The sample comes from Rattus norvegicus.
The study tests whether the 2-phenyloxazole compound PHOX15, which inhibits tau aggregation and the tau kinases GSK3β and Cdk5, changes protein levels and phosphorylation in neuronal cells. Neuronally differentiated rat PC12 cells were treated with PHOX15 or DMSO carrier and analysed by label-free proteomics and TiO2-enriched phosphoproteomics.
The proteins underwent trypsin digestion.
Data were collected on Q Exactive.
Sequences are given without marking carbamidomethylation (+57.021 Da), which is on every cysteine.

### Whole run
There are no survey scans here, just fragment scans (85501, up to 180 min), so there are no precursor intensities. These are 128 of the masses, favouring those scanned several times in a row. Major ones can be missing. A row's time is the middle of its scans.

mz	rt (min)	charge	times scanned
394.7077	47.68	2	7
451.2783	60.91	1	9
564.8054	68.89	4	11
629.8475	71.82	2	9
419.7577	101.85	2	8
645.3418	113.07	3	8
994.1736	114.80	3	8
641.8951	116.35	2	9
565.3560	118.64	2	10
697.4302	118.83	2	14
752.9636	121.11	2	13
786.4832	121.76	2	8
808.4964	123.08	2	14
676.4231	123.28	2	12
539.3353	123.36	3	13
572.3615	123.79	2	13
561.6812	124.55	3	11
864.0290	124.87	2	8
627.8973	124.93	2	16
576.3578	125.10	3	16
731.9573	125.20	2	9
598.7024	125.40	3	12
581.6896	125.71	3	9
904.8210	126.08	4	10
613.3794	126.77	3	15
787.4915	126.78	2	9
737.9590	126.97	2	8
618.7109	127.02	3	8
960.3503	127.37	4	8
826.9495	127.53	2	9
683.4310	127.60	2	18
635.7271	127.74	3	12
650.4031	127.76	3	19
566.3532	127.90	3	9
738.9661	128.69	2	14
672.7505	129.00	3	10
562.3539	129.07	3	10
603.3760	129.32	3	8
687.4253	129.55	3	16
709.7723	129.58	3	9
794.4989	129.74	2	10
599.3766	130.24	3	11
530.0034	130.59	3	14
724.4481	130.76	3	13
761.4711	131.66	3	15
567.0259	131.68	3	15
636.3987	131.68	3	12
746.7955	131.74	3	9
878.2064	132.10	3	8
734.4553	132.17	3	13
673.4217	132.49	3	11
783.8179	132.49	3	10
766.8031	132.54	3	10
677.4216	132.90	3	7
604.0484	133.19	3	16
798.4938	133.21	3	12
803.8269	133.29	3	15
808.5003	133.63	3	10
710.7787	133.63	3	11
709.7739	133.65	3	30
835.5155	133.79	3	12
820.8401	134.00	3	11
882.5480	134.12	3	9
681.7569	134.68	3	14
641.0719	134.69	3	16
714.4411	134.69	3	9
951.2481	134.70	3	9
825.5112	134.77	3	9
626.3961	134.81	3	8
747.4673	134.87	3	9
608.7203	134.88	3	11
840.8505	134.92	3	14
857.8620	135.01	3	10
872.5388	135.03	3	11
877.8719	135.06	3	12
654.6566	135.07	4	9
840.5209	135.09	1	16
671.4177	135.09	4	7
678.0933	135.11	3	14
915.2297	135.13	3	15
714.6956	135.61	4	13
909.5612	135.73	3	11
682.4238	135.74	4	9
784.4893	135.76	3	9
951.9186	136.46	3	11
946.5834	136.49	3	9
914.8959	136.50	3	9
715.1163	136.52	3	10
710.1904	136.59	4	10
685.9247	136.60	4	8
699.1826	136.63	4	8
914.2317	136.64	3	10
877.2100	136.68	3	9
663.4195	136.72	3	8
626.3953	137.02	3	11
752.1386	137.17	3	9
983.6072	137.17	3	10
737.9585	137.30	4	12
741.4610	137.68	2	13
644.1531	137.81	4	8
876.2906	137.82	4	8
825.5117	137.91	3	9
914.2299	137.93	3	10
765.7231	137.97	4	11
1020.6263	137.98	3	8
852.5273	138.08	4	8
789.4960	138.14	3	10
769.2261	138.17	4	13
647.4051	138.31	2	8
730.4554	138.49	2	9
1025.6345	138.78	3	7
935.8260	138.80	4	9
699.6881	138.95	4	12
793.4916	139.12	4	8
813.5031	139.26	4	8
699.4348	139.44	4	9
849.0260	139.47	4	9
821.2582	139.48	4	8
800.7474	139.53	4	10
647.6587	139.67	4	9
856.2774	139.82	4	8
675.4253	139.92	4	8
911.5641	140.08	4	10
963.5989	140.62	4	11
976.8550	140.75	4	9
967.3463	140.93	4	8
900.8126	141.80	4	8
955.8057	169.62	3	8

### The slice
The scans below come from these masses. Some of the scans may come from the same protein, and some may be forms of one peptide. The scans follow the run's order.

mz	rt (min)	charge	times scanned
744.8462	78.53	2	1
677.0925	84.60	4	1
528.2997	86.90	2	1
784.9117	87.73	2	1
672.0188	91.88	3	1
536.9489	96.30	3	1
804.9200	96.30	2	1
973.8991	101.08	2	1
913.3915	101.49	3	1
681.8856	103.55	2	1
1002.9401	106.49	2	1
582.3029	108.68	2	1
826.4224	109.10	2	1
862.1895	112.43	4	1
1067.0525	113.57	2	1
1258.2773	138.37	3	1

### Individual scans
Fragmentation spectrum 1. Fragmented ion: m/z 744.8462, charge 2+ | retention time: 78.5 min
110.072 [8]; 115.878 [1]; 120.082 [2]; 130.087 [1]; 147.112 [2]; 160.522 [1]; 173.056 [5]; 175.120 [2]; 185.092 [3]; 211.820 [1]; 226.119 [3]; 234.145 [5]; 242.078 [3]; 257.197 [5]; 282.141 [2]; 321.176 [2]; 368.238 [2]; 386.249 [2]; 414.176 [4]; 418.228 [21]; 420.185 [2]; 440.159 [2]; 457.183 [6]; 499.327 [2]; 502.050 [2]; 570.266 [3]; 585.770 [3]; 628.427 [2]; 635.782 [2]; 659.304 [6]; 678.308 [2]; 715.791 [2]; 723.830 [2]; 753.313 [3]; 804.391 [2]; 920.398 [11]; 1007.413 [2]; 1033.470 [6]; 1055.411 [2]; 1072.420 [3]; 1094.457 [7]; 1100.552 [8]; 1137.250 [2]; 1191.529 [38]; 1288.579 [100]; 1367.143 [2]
Possible peptides: {"LSPPSSSSSSFSYR": "75%"}
Annotated peaks:
- imm F, 120.082
- y_1+, 175.120
- internal-SP, 185.092
- internal-SPP, 282.141
- y_12-H2O++, 635.782
- y_5+, 659.304
- y_8+, 920.398
- y_10+, 1094.457
- y_11+, 1191.529
- y_12+, 1288.579

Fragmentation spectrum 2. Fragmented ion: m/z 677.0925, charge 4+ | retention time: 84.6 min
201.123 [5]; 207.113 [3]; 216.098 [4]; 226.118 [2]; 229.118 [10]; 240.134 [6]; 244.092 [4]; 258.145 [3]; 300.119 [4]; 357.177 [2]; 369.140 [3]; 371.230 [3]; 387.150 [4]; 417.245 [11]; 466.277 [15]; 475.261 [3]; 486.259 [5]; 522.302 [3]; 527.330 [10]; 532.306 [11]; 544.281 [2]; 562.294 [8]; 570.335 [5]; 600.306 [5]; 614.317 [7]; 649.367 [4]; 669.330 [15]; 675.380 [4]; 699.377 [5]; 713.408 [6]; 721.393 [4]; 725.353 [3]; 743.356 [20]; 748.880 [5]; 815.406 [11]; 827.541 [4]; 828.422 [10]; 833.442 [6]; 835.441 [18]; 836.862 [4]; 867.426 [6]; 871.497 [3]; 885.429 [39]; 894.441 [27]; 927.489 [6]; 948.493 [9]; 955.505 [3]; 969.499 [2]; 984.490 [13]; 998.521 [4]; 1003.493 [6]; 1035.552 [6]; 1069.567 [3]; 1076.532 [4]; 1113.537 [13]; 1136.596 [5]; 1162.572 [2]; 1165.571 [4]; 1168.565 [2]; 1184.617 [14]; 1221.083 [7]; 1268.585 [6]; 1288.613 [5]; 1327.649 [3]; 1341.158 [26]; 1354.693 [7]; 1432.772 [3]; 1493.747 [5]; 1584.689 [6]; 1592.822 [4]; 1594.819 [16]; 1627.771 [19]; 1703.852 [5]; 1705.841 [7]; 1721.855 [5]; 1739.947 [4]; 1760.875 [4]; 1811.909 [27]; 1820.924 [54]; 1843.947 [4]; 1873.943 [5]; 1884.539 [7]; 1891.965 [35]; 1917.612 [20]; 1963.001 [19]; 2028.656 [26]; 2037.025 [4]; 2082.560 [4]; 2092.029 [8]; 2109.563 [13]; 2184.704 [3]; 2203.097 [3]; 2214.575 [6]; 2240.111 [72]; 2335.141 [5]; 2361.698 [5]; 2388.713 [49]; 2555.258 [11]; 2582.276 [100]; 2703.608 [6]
Possible peptides: {"KEIDQEAAVEVSQLRDPQHDLER": "99%"}
Annotated peaks:
- b_2-H2O+, 240.134
- b_2+, 258.145
- internal-IDQ, 357.177
- b_3+, 371.230
- y_3+, 417.245
- b_4+, 486.259
- b_5+, 614.317
- y_5+, 669.330
- b_6+, 743.356
- b_8-H2O+, 867.426
- b_8+, 885.429
- y_7+, 894.441
- b_9+, 984.490
- b_10+, 1113.537
- y_9+, 1165.571
- y_12+, 1493.747
- y_13+, 1592.822
- y_14-H2O+, 1703.852
- y_14+, 1721.855
- b_16+, 1811.909
- y_15+, 1820.924
- y_16-H2O+, 1873.943
- y_16+, 1891.965
- y_17+, 1963.001
- b_18+, 2037.025
- y_18+, 2092.029
- y_19-NH3+, 2203.097
- y_20+, 2335.141
Probable second peptide in the scan: RGSLLWNQQDGTLSATQR (3+, m/z 677.68): y_4+ 475.261, b_5+ 527.330, y_5+ 562.294, y_6+ 675.380, b_6+ 713.408, y_8+ 833.442, b_8+ 955.505, y_10+ 1076.532

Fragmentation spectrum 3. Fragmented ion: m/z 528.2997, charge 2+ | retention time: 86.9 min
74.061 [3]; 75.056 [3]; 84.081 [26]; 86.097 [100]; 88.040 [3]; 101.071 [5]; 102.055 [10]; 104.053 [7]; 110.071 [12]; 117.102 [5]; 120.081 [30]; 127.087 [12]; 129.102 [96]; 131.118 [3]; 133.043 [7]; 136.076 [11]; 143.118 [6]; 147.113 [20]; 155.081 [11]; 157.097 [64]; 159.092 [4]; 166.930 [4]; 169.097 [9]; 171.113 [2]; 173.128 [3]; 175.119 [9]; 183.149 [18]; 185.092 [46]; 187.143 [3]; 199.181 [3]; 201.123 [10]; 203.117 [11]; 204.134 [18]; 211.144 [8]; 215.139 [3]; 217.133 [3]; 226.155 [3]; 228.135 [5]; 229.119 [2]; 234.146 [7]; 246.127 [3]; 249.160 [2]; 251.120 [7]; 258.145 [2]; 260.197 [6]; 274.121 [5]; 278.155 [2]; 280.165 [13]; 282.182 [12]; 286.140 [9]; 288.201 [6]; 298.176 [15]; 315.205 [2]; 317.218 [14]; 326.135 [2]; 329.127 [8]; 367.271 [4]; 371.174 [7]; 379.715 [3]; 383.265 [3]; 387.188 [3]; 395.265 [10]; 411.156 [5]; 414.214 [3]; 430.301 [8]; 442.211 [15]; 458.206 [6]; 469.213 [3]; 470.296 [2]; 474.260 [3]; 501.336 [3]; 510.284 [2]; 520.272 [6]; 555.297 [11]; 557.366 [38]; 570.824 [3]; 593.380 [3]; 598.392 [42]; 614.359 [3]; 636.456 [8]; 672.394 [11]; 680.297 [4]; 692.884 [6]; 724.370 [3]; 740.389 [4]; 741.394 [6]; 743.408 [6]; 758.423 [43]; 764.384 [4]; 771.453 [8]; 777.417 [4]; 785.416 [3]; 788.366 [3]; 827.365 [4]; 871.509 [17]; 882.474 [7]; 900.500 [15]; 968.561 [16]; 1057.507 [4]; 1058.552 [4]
Possible peptides: {"SPICPALLGK": "99%"}
Annotated peaks:
- imm K-NH3, 84.081
- imm L/I, 86.097
- y_1-H2O+, 129.102
- imm C(cam), 133.043
- internal-LG-CO, 143.118
- y_1+, 147.113
- a_2+, 157.097
- internal-PA, 169.097
- internal-LG, 171.113
- internal-PI-CO, 183.149
- b_2+, 185.092
- y_2+, 204.134
- internal-PI, 211.144
- internal-IC-CO, 246.127
- internal-IC, 274.121
- b_3-H2O+, 280.165
- internal-PAL, 282.182
- b_3+, 298.176
- y_3+, 317.218
- internal-CPA, 329.127
- internal-PIC, 371.174
- y_7++, 379.715
- internal-PALL, 395.265
- y_4+, 430.301
- internal-ICPA, 442.211
- b_4+, 458.206
- y_5+, 501.336
- y_6+, 598.392
- y_7-NH3+, 741.394
- y_7+, 758.423
- y_8+, 871.509
- y_9+, 968.561

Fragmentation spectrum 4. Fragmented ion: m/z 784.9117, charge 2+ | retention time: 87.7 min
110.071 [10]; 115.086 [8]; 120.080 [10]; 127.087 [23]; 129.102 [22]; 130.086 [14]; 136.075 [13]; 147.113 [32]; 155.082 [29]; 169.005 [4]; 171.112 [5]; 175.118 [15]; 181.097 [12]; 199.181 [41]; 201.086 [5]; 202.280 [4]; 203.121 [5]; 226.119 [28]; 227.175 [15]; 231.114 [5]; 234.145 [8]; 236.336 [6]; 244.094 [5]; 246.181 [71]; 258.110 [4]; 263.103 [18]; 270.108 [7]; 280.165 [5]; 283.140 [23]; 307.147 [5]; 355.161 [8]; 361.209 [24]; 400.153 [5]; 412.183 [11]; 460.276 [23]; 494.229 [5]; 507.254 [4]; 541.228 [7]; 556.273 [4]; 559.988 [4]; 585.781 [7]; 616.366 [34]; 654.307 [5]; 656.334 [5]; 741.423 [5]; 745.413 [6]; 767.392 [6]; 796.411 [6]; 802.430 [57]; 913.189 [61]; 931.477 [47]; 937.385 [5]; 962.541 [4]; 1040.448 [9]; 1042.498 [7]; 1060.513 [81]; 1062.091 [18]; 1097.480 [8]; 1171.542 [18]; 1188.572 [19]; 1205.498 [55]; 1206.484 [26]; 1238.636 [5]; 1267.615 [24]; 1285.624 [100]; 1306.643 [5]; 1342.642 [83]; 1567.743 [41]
Possible peptides: {"LLGPQEEGEGVVDVK": "99%"}
Annotated peaks:
- internal-GP-CO, 127.087
- y_1-H2O+, 129.102
- y_1-NH3+, 130.086
- y_1+, 147.113
- internal-GP, 155.082
- internal-LG, 171.112
- a_2+, 199.181
- internal-PQ, 226.119
- b_2+, 227.175
- internal-GEG, 244.094
- y_2+, 246.181
- internal-QE, 258.110
- internal-GPQ, 283.140
- internal-PQE, 355.161
- y_3+, 361.209
- internal-GPQE, 412.183
- y_4+, 460.276
- internal-PQEEG, 541.228
- y_11-H2O++, 585.781
- y_6+, 616.366
- y_7+, 745.413
- b_7+, 767.392
- y_8+, 802.430
- y_9+, 931.477
- y_10-H2O+, 1042.498
- y_10+, 1060.513
- y_11-NH3+, 1171.542
- y_11+, 1188.572
- y_12-H2O+, 1267.615
- y_12+, 1285.624
- y_13+, 1342.642

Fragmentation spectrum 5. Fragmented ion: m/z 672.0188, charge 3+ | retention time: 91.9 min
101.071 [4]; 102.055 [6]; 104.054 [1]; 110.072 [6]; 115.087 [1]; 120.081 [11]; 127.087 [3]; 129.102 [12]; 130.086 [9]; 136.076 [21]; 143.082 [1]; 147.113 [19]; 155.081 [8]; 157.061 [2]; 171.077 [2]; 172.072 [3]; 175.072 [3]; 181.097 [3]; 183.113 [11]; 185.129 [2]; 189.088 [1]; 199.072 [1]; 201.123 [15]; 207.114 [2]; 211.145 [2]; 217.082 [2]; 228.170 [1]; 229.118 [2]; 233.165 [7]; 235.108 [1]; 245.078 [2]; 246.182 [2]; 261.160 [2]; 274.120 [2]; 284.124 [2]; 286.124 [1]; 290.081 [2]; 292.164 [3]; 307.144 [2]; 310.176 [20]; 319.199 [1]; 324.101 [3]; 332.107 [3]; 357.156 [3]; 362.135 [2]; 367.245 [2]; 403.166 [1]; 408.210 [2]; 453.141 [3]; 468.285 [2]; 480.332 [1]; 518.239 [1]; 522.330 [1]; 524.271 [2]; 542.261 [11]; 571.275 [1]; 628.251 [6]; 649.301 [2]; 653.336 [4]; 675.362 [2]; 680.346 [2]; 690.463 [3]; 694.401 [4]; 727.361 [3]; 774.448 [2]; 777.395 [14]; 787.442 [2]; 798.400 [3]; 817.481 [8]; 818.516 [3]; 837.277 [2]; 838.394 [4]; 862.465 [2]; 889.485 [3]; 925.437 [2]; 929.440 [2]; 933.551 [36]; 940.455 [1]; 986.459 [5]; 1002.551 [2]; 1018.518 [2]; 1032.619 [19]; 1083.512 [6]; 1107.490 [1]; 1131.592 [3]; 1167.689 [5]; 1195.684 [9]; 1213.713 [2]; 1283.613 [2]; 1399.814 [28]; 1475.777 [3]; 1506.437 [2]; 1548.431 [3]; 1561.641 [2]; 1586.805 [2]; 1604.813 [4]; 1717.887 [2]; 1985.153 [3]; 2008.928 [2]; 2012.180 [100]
Possible peptides: {"AAGPLESSGIEEVTQLKER": "90%"}
Annotated peaks:
- imm Q, 101.071
- imm E, 102.055
- a_2+, 115.087
- b_2+, 143.082
- y_6+, 774.448
- y_8+, 1002.551
- y_9+, 1131.592
- y_13+, 1475.777
- y_14-H2O+, 1586.805
- y_14+, 1604.813
- y_15+, 1717.887

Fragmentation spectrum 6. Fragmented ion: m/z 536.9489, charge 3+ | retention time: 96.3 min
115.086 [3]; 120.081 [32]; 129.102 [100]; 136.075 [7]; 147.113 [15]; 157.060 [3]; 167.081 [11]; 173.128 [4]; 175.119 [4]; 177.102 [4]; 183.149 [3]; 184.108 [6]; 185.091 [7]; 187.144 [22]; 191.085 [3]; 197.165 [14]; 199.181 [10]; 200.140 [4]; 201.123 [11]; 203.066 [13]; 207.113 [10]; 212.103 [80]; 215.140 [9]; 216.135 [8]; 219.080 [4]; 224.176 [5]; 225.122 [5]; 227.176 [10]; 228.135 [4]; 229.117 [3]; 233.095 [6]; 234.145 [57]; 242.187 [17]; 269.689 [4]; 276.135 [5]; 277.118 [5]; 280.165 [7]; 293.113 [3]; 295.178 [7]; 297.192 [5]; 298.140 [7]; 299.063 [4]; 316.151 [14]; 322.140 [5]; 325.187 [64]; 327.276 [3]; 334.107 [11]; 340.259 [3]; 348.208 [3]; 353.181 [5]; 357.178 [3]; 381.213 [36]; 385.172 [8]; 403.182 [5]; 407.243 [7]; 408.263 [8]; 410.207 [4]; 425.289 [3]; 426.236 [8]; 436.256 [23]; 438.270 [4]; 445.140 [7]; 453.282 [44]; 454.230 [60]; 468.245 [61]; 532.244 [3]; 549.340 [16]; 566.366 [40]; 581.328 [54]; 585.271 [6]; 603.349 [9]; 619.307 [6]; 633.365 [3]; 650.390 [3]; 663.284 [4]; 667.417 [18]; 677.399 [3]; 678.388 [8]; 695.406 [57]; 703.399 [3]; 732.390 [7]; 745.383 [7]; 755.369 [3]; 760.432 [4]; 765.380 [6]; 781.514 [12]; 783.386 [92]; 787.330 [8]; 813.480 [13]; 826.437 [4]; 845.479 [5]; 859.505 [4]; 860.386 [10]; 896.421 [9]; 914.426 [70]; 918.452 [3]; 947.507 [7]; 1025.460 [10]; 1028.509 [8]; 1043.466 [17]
Possible peptides: {"KIPNIEMSDLSFSK": "99%"}
Annotated peaks:
- imm F, 120.081
- y_1-H2O+, 129.102
- y_1+, 147.113
- internal-LS-CO, 173.128
- internal-PN-CO, 184.108
- internal-MS-CO, 191.085
- internal-NI-CO, 200.140
- internal-LS, 201.123
- internal-SD, 203.066
- internal-PN, 212.103
- y_2-H2O+, 216.135
- internal-MS, 219.080
- b_2-H2O+, 224.176
- internal-NI, 228.135
- internal-DL, 229.117
- y_2+, 234.145
- b_2+, 242.187
- internal-SDL-H2O, 298.140
- internal-SDL, 316.151
- internal-SFS, 322.140
- internal-IPN, 325.187
- internal-MSD, 334.107
- b_6++, 348.208
- internal-NIE, 357.178
- y_3+, 381.213
- internal-SDLS, 403.182
- a_4+, 425.289
- b_4-NH3+, 436.256
- internal-IPNI, 438.270
- b_4+, 453.282
- internal-PNIE, 454.230
- y_4+, 468.245
- b_5-NH3+, 549.340
- b_5+, 566.366
- y_5+, 581.328
- internal-PNIEM, 585.271
- a_6+, 667.417
- b_6-H2O+, 677.399
- b_6-NH3+, 678.388
- b_6+, 695.406
- y_7-H2O+, 765.380
- y_7+, 783.386
- y_8-H2O+, 896.421
- y_8+, 914.426
- y_9-H2O+, 1025.460
- b_9+, 1028.509
- y_9+, 1043.466

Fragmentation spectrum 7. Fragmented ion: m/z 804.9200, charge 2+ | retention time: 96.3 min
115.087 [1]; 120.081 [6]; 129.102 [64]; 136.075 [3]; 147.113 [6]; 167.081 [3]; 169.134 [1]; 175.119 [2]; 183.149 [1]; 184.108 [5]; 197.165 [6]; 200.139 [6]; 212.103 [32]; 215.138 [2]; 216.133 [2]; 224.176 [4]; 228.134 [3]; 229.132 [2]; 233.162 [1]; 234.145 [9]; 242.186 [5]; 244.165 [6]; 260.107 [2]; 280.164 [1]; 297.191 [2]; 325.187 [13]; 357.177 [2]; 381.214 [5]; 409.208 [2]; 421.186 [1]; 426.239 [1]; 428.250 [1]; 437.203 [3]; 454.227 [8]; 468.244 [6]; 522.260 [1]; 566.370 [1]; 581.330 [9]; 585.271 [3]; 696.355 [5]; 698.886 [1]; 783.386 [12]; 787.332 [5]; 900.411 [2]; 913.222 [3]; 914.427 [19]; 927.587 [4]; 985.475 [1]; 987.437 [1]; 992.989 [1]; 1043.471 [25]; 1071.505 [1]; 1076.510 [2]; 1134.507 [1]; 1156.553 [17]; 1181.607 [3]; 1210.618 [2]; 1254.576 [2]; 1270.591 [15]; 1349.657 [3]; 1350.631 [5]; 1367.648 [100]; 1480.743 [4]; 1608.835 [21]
The same neutral mass as scan 6, in a different charge state and at about the same time. Shared peaks include scan 6's y_1+, y_2+, y_3+, y_4+, y_5+, y_7+, y_8+ and y_9+.
Possible peptides: {"KIPNIEMSDLSFSK": "99%"}
Annotated peaks:
- imm F, 120.081
- y_1-H2O+, 129.102
- y_1+, 147.113
- internal-PN-CO, 184.108
- internal-NI-CO, 200.139
- internal-PN, 212.103
- y_2-H2O+, 216.133
- b_2-H2O+, 224.176
- internal-NI, 228.134
- y_2+, 234.145
- b_2+, 242.186
- internal-IPN, 325.187
- internal-NIE, 357.177
- y_3+, 381.214
- internal-PNIE, 454.227
- y_4+, 468.244
- b_5+, 566.370
- y_5+, 581.330
- internal-PNIEM, 585.271
- y_6+, 696.355
- y_7+, 783.386
- y_8+, 914.427
- y_9+, 1043.471
- y_10+, 1156.553
- b_11-H2O+, 1210.618
- y_11+, 1270.591
- y_12-NH3+, 1350.631
- y_12+, 1367.648
- y_13+, 1480.743
- prec+, 1608.835

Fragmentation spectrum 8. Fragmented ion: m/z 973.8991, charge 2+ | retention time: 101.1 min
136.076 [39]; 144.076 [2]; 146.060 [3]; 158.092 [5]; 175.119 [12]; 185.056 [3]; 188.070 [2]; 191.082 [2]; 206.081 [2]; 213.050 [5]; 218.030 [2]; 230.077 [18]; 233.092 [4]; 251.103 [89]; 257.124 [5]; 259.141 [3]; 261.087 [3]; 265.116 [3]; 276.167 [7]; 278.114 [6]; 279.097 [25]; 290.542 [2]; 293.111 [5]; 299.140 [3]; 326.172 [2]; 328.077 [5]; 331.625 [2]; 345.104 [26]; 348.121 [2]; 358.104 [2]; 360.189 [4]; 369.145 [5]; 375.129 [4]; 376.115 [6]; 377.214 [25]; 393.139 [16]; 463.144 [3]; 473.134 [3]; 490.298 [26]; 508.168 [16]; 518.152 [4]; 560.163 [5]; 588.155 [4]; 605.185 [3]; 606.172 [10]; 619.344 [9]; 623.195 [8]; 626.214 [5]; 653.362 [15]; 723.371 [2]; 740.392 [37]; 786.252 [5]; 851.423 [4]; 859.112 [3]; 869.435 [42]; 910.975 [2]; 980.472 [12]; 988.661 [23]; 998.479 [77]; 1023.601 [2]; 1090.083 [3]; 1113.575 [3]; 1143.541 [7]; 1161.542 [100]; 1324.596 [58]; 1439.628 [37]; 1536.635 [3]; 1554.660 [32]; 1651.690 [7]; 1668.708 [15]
Possible peptides: {"DYNDDYYEESYLTTR": "99%"}
Annotated peaks:
- imm Y, 136.076
- y_1-NH3+, 158.092
- y_1+, 175.119
- internal-ND, 230.077
- a_2+, 251.103
- y_2-NH3+, 259.141
- b_2-H2O+, 261.087
- internal-YE-CO, 265.116
- y_2+, 276.167
- internal-YN, 278.114
- b_2+, 279.097
- internal-YE, 293.111
- internal-NDD, 345.104
- y_3-NH3+, 360.189
- b_3-H2O+, 375.129
- b_3-NH3+, 376.115
- y_3+, 377.214
- b_3+, 393.139
- y_4+, 490.298
- b_4+, 508.168
- b_5-H2O+, 605.185
- b_5-NH3+, 606.172
- b_5+, 623.195
- y_5+, 653.362
- y_6-NH3+, 723.371
- y_6+, 740.392
- b_6+, 786.252
- y_7-H2O+, 851.423
- y_7+, 869.435
- y_8-H2O+, 980.472
- y_8+, 998.479
- y_9-H2O+, 1143.541
- y_9+, 1161.542
- y_10+, 1324.596
- y_11+, 1439.628
- y_12-H2O+, 1536.635
- y_12+, 1554.660
- y_13-NH3+, 1651.690
- y_13+, 1668.708

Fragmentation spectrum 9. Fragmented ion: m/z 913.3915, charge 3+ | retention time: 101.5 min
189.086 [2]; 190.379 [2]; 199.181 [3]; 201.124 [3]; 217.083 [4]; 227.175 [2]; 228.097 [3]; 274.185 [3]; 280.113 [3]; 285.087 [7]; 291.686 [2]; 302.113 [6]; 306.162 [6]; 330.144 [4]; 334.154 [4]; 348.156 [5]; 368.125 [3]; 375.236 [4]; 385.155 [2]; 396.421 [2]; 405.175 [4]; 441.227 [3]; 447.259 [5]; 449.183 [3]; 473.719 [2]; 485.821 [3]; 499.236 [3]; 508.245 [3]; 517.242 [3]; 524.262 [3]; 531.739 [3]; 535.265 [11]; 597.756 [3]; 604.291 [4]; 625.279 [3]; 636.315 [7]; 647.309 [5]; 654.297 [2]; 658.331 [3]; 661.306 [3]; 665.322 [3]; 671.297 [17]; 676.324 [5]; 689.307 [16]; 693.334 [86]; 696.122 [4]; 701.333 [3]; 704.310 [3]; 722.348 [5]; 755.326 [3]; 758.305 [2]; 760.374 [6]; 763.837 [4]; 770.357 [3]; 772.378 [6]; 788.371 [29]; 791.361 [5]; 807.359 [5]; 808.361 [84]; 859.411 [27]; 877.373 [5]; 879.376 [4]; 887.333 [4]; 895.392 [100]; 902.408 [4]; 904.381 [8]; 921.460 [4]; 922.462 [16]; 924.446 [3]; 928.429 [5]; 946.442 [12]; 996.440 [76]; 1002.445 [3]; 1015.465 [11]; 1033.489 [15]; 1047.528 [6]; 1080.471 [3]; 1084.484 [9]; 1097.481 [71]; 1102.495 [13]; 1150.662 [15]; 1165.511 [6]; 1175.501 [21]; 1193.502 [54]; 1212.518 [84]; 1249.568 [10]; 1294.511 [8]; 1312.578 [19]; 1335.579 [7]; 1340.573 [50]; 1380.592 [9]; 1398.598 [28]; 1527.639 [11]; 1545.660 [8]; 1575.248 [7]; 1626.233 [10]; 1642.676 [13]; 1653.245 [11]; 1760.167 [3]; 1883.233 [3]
Possible peptides: {"SPYGFHVASSCFWDTTSDGTCTVR": "99%"}
Annotated peaks:
- internal-TS, 189.086
- internal-TV, 201.124
- internal-DT, 217.083
- y_2+, 274.185
- internal-WD, 302.113
- internal-FW-CO, 306.162
- b_3-H2O+, 330.144
- internal-FW, 334.154
- b_3+, 348.156
- y_3+, 375.236
- b_4+, 405.175
- internal-GFHV, 441.227
- internal-FWD, 449.183
- b_9++, 473.719
- b_10++, 517.242
- y_4+, 535.265
- y_11-H2O++, 597.756
- y_5+, 636.315
- a_6+, 661.306
- b_6-H2O+, 671.297
- b_6+, 689.307
- y_6+, 693.334
- a_7+, 760.374
- b_13++, 763.837
- b_7-H2O+, 770.357
- b_7+, 788.371
- y_7+, 808.361
- b_8+, 859.411
- y_8-H2O+, 877.373
- y_8+, 895.392
- b_9-H2O+, 928.429
- b_9+, 946.442
- y_9+, 996.440
- b_10-H2O+, 1015.465
- y_10-NH3+, 1080.471
- y_10+, 1097.481
- a_11+, 1165.511
- b_11-H2O+, 1175.501
- b_11+, 1193.502
- y_11+, 1212.518
- a_12+, 1312.578
- b_12+, 1340.573
- y_12-H2O+, 1380.592
- y_12+, 1398.598
- y_13-H2O+, 1527.639
- y_13+, 1545.660

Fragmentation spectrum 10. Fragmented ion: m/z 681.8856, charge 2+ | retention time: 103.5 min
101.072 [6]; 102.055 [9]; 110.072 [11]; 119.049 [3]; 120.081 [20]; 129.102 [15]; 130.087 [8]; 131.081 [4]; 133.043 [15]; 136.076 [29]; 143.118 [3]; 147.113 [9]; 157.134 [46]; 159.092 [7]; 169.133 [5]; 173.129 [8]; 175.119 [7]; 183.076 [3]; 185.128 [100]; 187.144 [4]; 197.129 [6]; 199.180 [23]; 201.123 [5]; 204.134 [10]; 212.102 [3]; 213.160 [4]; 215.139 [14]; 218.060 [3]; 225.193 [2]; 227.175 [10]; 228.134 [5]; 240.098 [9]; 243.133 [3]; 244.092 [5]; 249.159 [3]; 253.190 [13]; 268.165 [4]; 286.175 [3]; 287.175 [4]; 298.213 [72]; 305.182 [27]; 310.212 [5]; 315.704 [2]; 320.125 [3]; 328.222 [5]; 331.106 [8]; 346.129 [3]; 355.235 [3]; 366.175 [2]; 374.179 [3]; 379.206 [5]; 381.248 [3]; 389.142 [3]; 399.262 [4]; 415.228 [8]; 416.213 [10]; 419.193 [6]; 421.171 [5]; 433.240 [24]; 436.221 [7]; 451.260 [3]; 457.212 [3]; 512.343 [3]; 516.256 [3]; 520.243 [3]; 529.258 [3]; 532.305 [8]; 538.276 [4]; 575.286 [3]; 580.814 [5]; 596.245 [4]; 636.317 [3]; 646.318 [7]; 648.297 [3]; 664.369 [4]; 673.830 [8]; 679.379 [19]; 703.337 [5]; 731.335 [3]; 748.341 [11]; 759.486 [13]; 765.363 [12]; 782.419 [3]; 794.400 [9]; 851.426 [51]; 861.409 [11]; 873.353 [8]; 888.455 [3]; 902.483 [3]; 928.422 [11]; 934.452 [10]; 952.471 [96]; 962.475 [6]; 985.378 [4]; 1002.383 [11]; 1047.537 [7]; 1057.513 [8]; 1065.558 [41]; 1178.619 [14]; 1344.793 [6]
Possible peptides: {"ALLLTGDFVQTGK": "99%"}
Annotated peaks:
- imm Q, 101.072
- imm F, 120.081
- y_1-H2O+, 129.102
- y_1-NH3+, 130.087
- y_1+, 147.113
- a_2+, 157.134
- b_2+, 185.128
- internal-LT-CO, 187.144
- internal-LT-H2O, 197.129
- internal-LL-CO, 199.180
- y_2+, 204.134
- internal-LT, 215.139
- internal-LL, 227.175
- internal-VQ, 228.134
- y_3-H2O+, 287.175
- b_3+, 298.213
- y_3+, 305.182
- internal-LLT-H2O, 310.212
- internal-GDF, 320.125
- internal-LLT, 328.222
- y_4-H2O+, 415.228
- y_4-NH3+, 416.213
- internal-GDFV, 419.193
- internal-TGDF, 421.171
- y_4+, 433.240
- b_5+, 512.343
- y_5+, 532.305
- y_11-H2O++, 580.814
- y_6+, 679.379
- y_7+, 794.400
- y_8+, 851.426
- y_9-H2O+, 934.452
- y_9+, 952.471
- y_10-H2O+, 1047.537
- y_10+, 1065.558
Probable second peptide in the scan: QLHWAEYIENYCMGTK (3+, m/z 681.64): b_3+ 379.206, y_4+ 436.221, b_6+ 765.363, y_7+ 873.353

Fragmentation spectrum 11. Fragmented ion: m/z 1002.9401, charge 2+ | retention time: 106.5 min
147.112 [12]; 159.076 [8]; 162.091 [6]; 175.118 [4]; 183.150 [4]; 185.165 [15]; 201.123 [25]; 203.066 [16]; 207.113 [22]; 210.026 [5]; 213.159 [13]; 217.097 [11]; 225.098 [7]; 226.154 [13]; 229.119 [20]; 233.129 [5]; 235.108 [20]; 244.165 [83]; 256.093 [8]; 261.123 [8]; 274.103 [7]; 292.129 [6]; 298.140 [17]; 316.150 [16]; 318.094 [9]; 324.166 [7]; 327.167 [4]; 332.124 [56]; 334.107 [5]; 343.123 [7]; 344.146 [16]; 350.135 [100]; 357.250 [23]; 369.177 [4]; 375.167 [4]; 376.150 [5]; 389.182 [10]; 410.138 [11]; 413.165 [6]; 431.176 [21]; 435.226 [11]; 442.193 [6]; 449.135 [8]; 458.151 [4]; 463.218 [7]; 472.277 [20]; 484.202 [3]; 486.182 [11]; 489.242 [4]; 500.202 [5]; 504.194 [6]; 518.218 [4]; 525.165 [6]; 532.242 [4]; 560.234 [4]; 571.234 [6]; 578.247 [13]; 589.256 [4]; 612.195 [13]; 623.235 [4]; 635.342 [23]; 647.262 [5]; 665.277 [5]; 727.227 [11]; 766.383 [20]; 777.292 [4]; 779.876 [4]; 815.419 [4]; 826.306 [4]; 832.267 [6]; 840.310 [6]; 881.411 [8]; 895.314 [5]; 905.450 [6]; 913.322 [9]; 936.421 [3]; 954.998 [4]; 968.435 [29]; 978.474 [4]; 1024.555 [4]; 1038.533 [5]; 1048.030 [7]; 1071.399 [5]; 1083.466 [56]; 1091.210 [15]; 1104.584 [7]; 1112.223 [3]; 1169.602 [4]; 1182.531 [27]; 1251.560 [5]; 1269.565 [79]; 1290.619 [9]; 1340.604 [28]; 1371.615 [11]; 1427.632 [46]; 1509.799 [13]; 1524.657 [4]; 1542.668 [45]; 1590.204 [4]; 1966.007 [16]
Possible peptides: {"FSDLDSASVDSDMYDLPK": "99%"}
Annotated peaks:
- y_1+, 147.112
- internal-SA, 159.076
- internal-DL-CO, 201.123
- internal-SD, 203.066
- a_2+, 207.113
- b_2-H2O+, 217.097
- y_2-H2O+, 226.154
- internal-DL, 229.119
- b_2+, 235.108
- y_2+, 244.165
- internal-DSA-H2O, 256.093
- internal-DSA, 274.103
- internal-SDL-H2O, 298.140
- internal-SDL, 316.150
- internal-DSD, 318.094
- b_3-H2O+, 332.124
- internal-SDM, 334.107
- internal-DLD, 344.146
- b_3+, 350.135
- y_3+, 357.250
- internal-DMY, 410.138
- internal-SDLD, 431.176
- a_4+, 435.226
- internal-DSDM, 449.135
- b_4+, 463.218
- y_4+, 472.277
- internal-DMYD, 525.165
- b_5-H2O+, 560.234
- b_5+, 578.247
- y_5+, 635.342
- b_6-H2O+, 647.262
- b_6+, 665.277
- y_6+, 766.383
- y_7+, 881.411
- y_8+, 968.435
- y_9+, 1083.466
- y_10+, 1182.531
- y_11-H2O+, 1251.560
- y_11+, 1269.565
- y_12+, 1340.604
- y_13+, 1427.632
- y_14-H2O+, 1524.657
- y_14+, 1542.668

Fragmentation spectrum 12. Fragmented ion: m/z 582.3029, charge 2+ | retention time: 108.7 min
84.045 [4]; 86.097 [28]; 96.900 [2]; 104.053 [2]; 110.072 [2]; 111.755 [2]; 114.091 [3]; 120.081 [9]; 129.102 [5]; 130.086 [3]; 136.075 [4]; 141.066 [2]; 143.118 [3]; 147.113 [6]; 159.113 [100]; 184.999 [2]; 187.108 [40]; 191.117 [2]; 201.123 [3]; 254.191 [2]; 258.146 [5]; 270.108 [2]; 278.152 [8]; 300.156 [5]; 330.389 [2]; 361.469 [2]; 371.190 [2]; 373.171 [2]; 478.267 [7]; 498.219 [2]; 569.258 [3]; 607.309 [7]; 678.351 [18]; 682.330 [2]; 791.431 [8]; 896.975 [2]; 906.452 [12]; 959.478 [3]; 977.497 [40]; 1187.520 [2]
Possible peptides: not identified

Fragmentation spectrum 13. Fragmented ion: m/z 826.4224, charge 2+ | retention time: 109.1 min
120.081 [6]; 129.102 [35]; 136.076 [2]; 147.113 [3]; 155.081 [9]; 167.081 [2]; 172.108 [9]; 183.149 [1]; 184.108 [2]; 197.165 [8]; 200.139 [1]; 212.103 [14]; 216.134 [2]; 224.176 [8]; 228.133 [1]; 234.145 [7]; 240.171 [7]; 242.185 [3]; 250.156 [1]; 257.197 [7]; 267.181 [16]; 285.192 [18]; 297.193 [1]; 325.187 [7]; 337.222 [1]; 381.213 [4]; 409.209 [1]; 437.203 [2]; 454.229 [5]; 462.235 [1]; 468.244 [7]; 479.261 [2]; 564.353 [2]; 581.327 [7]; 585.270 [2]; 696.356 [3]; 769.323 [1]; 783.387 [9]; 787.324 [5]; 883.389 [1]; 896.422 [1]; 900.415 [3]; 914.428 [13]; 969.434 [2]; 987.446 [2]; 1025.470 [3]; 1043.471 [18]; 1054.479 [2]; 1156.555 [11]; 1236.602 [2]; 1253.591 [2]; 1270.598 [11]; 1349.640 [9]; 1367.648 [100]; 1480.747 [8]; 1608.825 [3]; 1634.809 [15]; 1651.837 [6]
Against scan 7, this peptide measures about 43.00 Da heavier. Shared peaks include that scan's y_6+, y_7+, y_8+, y_9+, y_10+, y_11+, y_12+ and y_13+. Shifted by that mass: scan 7's b_2+ to 285.192.
Possible peptides: {"[Carbamyl]-KIPNIEMSDLSFSK": "90%"}
Annotated peaks:
- imm F, 120.081
- y_1-H2O+, 129.102
- y_1+, 147.113
- b_1+, 172.108
- internal-PN-CO, 184.108
- internal-NI-CO, 200.139
- internal-PN, 212.103
- y_2-H2O+, 216.134
- internal-NI, 228.133
- y_2+, 234.145
- a_2+, 257.197
- b_2-H2O+, 267.181
- b_2+, 285.192
- internal-IPN, 325.187
- y_3+, 381.213
- internal-PNIE, 454.229
- y_4+, 468.244
- b_4-NH3+, 479.261
- y_5+, 581.327
- internal-PNIEM, 585.270
- y_6+, 696.356
- y_7+, 783.387
- y_8-H2O+, 896.422
- y_8+, 914.428
- y_9-H2O+, 1025.470
- y_9+, 1043.471
- b_9-NH3+, 1054.479
- y_10+, 1156.555
- y_11+, 1270.598
- y_12-H2O+, 1349.640
- y_12+, 1367.648
- y_13+, 1480.747
- prec+, 1651.837

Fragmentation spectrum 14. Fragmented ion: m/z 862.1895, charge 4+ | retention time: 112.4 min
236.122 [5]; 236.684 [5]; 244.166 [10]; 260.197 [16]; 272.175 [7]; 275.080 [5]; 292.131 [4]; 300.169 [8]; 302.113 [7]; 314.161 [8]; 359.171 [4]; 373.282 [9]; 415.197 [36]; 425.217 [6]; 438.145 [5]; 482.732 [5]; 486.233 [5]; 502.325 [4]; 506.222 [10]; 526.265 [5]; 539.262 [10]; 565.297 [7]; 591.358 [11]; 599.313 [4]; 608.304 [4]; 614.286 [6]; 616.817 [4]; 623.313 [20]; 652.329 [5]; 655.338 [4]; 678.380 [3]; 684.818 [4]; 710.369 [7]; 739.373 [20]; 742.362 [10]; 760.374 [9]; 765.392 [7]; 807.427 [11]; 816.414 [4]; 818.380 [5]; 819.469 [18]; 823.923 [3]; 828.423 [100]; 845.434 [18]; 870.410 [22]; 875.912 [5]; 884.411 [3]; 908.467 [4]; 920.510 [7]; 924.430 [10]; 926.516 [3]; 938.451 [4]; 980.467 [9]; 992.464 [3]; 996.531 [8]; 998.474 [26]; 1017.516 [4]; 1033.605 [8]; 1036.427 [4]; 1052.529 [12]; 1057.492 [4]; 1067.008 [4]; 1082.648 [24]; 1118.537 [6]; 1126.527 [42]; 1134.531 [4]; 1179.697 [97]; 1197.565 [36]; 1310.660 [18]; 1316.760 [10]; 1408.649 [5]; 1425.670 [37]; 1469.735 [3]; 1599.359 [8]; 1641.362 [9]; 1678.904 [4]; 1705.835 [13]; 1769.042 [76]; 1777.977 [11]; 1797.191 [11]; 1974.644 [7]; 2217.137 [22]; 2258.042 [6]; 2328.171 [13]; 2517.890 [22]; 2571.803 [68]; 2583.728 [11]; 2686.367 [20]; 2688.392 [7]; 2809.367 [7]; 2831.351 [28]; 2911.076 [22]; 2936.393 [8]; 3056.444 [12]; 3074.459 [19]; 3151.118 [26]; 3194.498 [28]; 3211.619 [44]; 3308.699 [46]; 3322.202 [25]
Possible peptides: {"HPPENGKPNFLNCYVSQFHPPQIEIELLK": "99%"}
Annotated peaks:
- y_2+, 260.197
- internal-NGK, 300.169
- b_3-H2O+, 314.161
- internal-PNF, 359.171
- y_3+, 373.282
- internal-NCY, 438.145
- b_9++, 486.233
- y_4+, 502.325
- internal-PENGK, 526.265
- internal-PPQIE, 565.297
- internal-PPENGK, 623.313
- internal-PPQIEI, 678.380
- internal-PQIEIE, 710.369
- b_7-H2O+, 742.362
- b_7+, 760.374
- b_15-NH3++, 875.912
- b_15++, 884.411
- y_9+, 1082.648
- b_10+, 1118.537
- y_10+, 1179.697
- y_11+, 1316.760
- y_14+, 1678.904
- y_15+, 1777.977
- y_19+, 2328.171
- y_22+, 2686.367
- b_24+, 2831.351
- b_26-NH3+, 3056.444
- y_27+, 3211.619
- y_28+, 3308.699

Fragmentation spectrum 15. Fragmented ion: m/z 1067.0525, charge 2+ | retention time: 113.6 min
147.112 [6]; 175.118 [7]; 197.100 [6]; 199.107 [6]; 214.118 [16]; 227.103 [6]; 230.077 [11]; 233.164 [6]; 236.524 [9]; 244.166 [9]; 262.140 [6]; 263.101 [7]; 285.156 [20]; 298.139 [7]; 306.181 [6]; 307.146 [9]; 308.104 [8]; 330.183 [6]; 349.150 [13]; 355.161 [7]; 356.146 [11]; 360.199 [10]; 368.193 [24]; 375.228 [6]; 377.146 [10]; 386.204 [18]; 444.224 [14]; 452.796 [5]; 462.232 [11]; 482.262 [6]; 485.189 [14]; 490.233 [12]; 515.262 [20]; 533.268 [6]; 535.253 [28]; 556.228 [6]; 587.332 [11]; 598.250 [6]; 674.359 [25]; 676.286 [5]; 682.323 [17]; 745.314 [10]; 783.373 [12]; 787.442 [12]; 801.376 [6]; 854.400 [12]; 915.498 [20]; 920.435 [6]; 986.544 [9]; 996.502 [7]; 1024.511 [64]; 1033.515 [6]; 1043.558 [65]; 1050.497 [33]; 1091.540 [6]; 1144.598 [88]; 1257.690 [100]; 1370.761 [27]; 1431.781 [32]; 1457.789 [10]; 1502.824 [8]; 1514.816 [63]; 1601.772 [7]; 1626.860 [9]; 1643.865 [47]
Possible peptides: {"GGDFLEGSIITGAQLSQVNAR": "99%"}
Annotated peaks:
- y_1+, 175.118
- internal-VN, 214.118
- b_3+, 230.077
- internal-DF, 263.101
- internal-VNA, 285.156
- a_4+, 349.150
- y_3+, 360.199
- b_4+, 377.146
- a_5+, 462.232
- b_5+, 490.233
- y_5+, 587.332
- y_6+, 674.359
- b_7+, 676.286
- b_8-H2O+, 745.314
- y_7+, 787.442
- y_8+, 915.498
- y_9+, 986.544
- y_10+, 1043.558
- y_11+, 1144.598
- y_12+, 1257.690
- y_13+, 1370.761
- y_14+, 1457.789
- y_15+, 1514.816
- y_16-NH3+, 1626.860
- y_16+, 1643.865

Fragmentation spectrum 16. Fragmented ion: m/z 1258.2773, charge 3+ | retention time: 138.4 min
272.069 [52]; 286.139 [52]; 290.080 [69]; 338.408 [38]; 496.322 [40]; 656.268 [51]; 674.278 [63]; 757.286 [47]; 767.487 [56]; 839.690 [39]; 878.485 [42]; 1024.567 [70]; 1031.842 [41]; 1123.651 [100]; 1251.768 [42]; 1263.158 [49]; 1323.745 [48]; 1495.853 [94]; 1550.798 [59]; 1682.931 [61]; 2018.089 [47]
Possible peptides: {"ECVEGVLGGNDYNQNSINQWTASIVEQSIAHLVK": "60%"}
Annotated peaks:
- b_2-H2O+, 272.069
- internal-VEG, 286.139
- b_2+, 290.080
- y_4+, 496.322
- b_6-H2O+, 656.268
- b_6+, 674.278
- y_7+, 767.487
- y_9+, 1024.567
- y_10+, 1123.651
- y_12+, 1323.745
- y_14+, 1495.853

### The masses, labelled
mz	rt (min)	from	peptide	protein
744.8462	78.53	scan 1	LSPPSSSSSSFSYR (uncertain)	Emd, if the peptide is right
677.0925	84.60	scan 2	KEIDQEAAVEVSQLRDPQHDLER	Uqcrfs1
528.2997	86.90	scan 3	SPICPALLGK	Sirt5
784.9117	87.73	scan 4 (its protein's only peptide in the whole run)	LLGPQEEGEGVVDVK	Pex14 (rests on one peptide)
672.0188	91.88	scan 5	AAGPLESSGIEEVTQLKER	Rrbp1
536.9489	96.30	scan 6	KIPNIEMSDLSFSK	B2m
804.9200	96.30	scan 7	KIPNIEMSDLSFSK	B2m
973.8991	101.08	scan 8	DYNDDYYEESYLTTR	Emd
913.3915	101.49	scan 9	SPYGFHVASSCFWDTTSDGTCTVR	Dynlt3
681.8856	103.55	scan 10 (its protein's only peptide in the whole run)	ALLLTGDFVQTGK	Mrpl46 (rests on one peptide)
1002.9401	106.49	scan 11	FSDLDSASVDSDMYDLPK	Emd
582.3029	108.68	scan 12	unassigned	-
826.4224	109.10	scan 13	[Carbamyl]-KIPNIEMSDLSFSK	B2m
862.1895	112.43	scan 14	HPPENGKPNFLNCYVSQFHPPQIEIELLK	B2m
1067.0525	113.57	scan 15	GGDFLEGSIITGAQLSQVNAR	Acox1
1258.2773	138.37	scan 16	ECVEGVLGGNDYNQNSINQWTASIVEQSIAHLVK (uncertain)	Dynlt3, if the peptide is right

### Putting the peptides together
- Scans 6, 7, 13 and 14: 2 peptides of Beta-2-microglobulin (B2m, P07151). These scans cover residues 33-61 and 65-78 of its 119 residues.
- Scans 8 and 11: 2 peptides of Emerin (Emd, Q63190). These scans cover residues 62-79 and 90-104 of its 260 residues. Scan 1 may belong here too.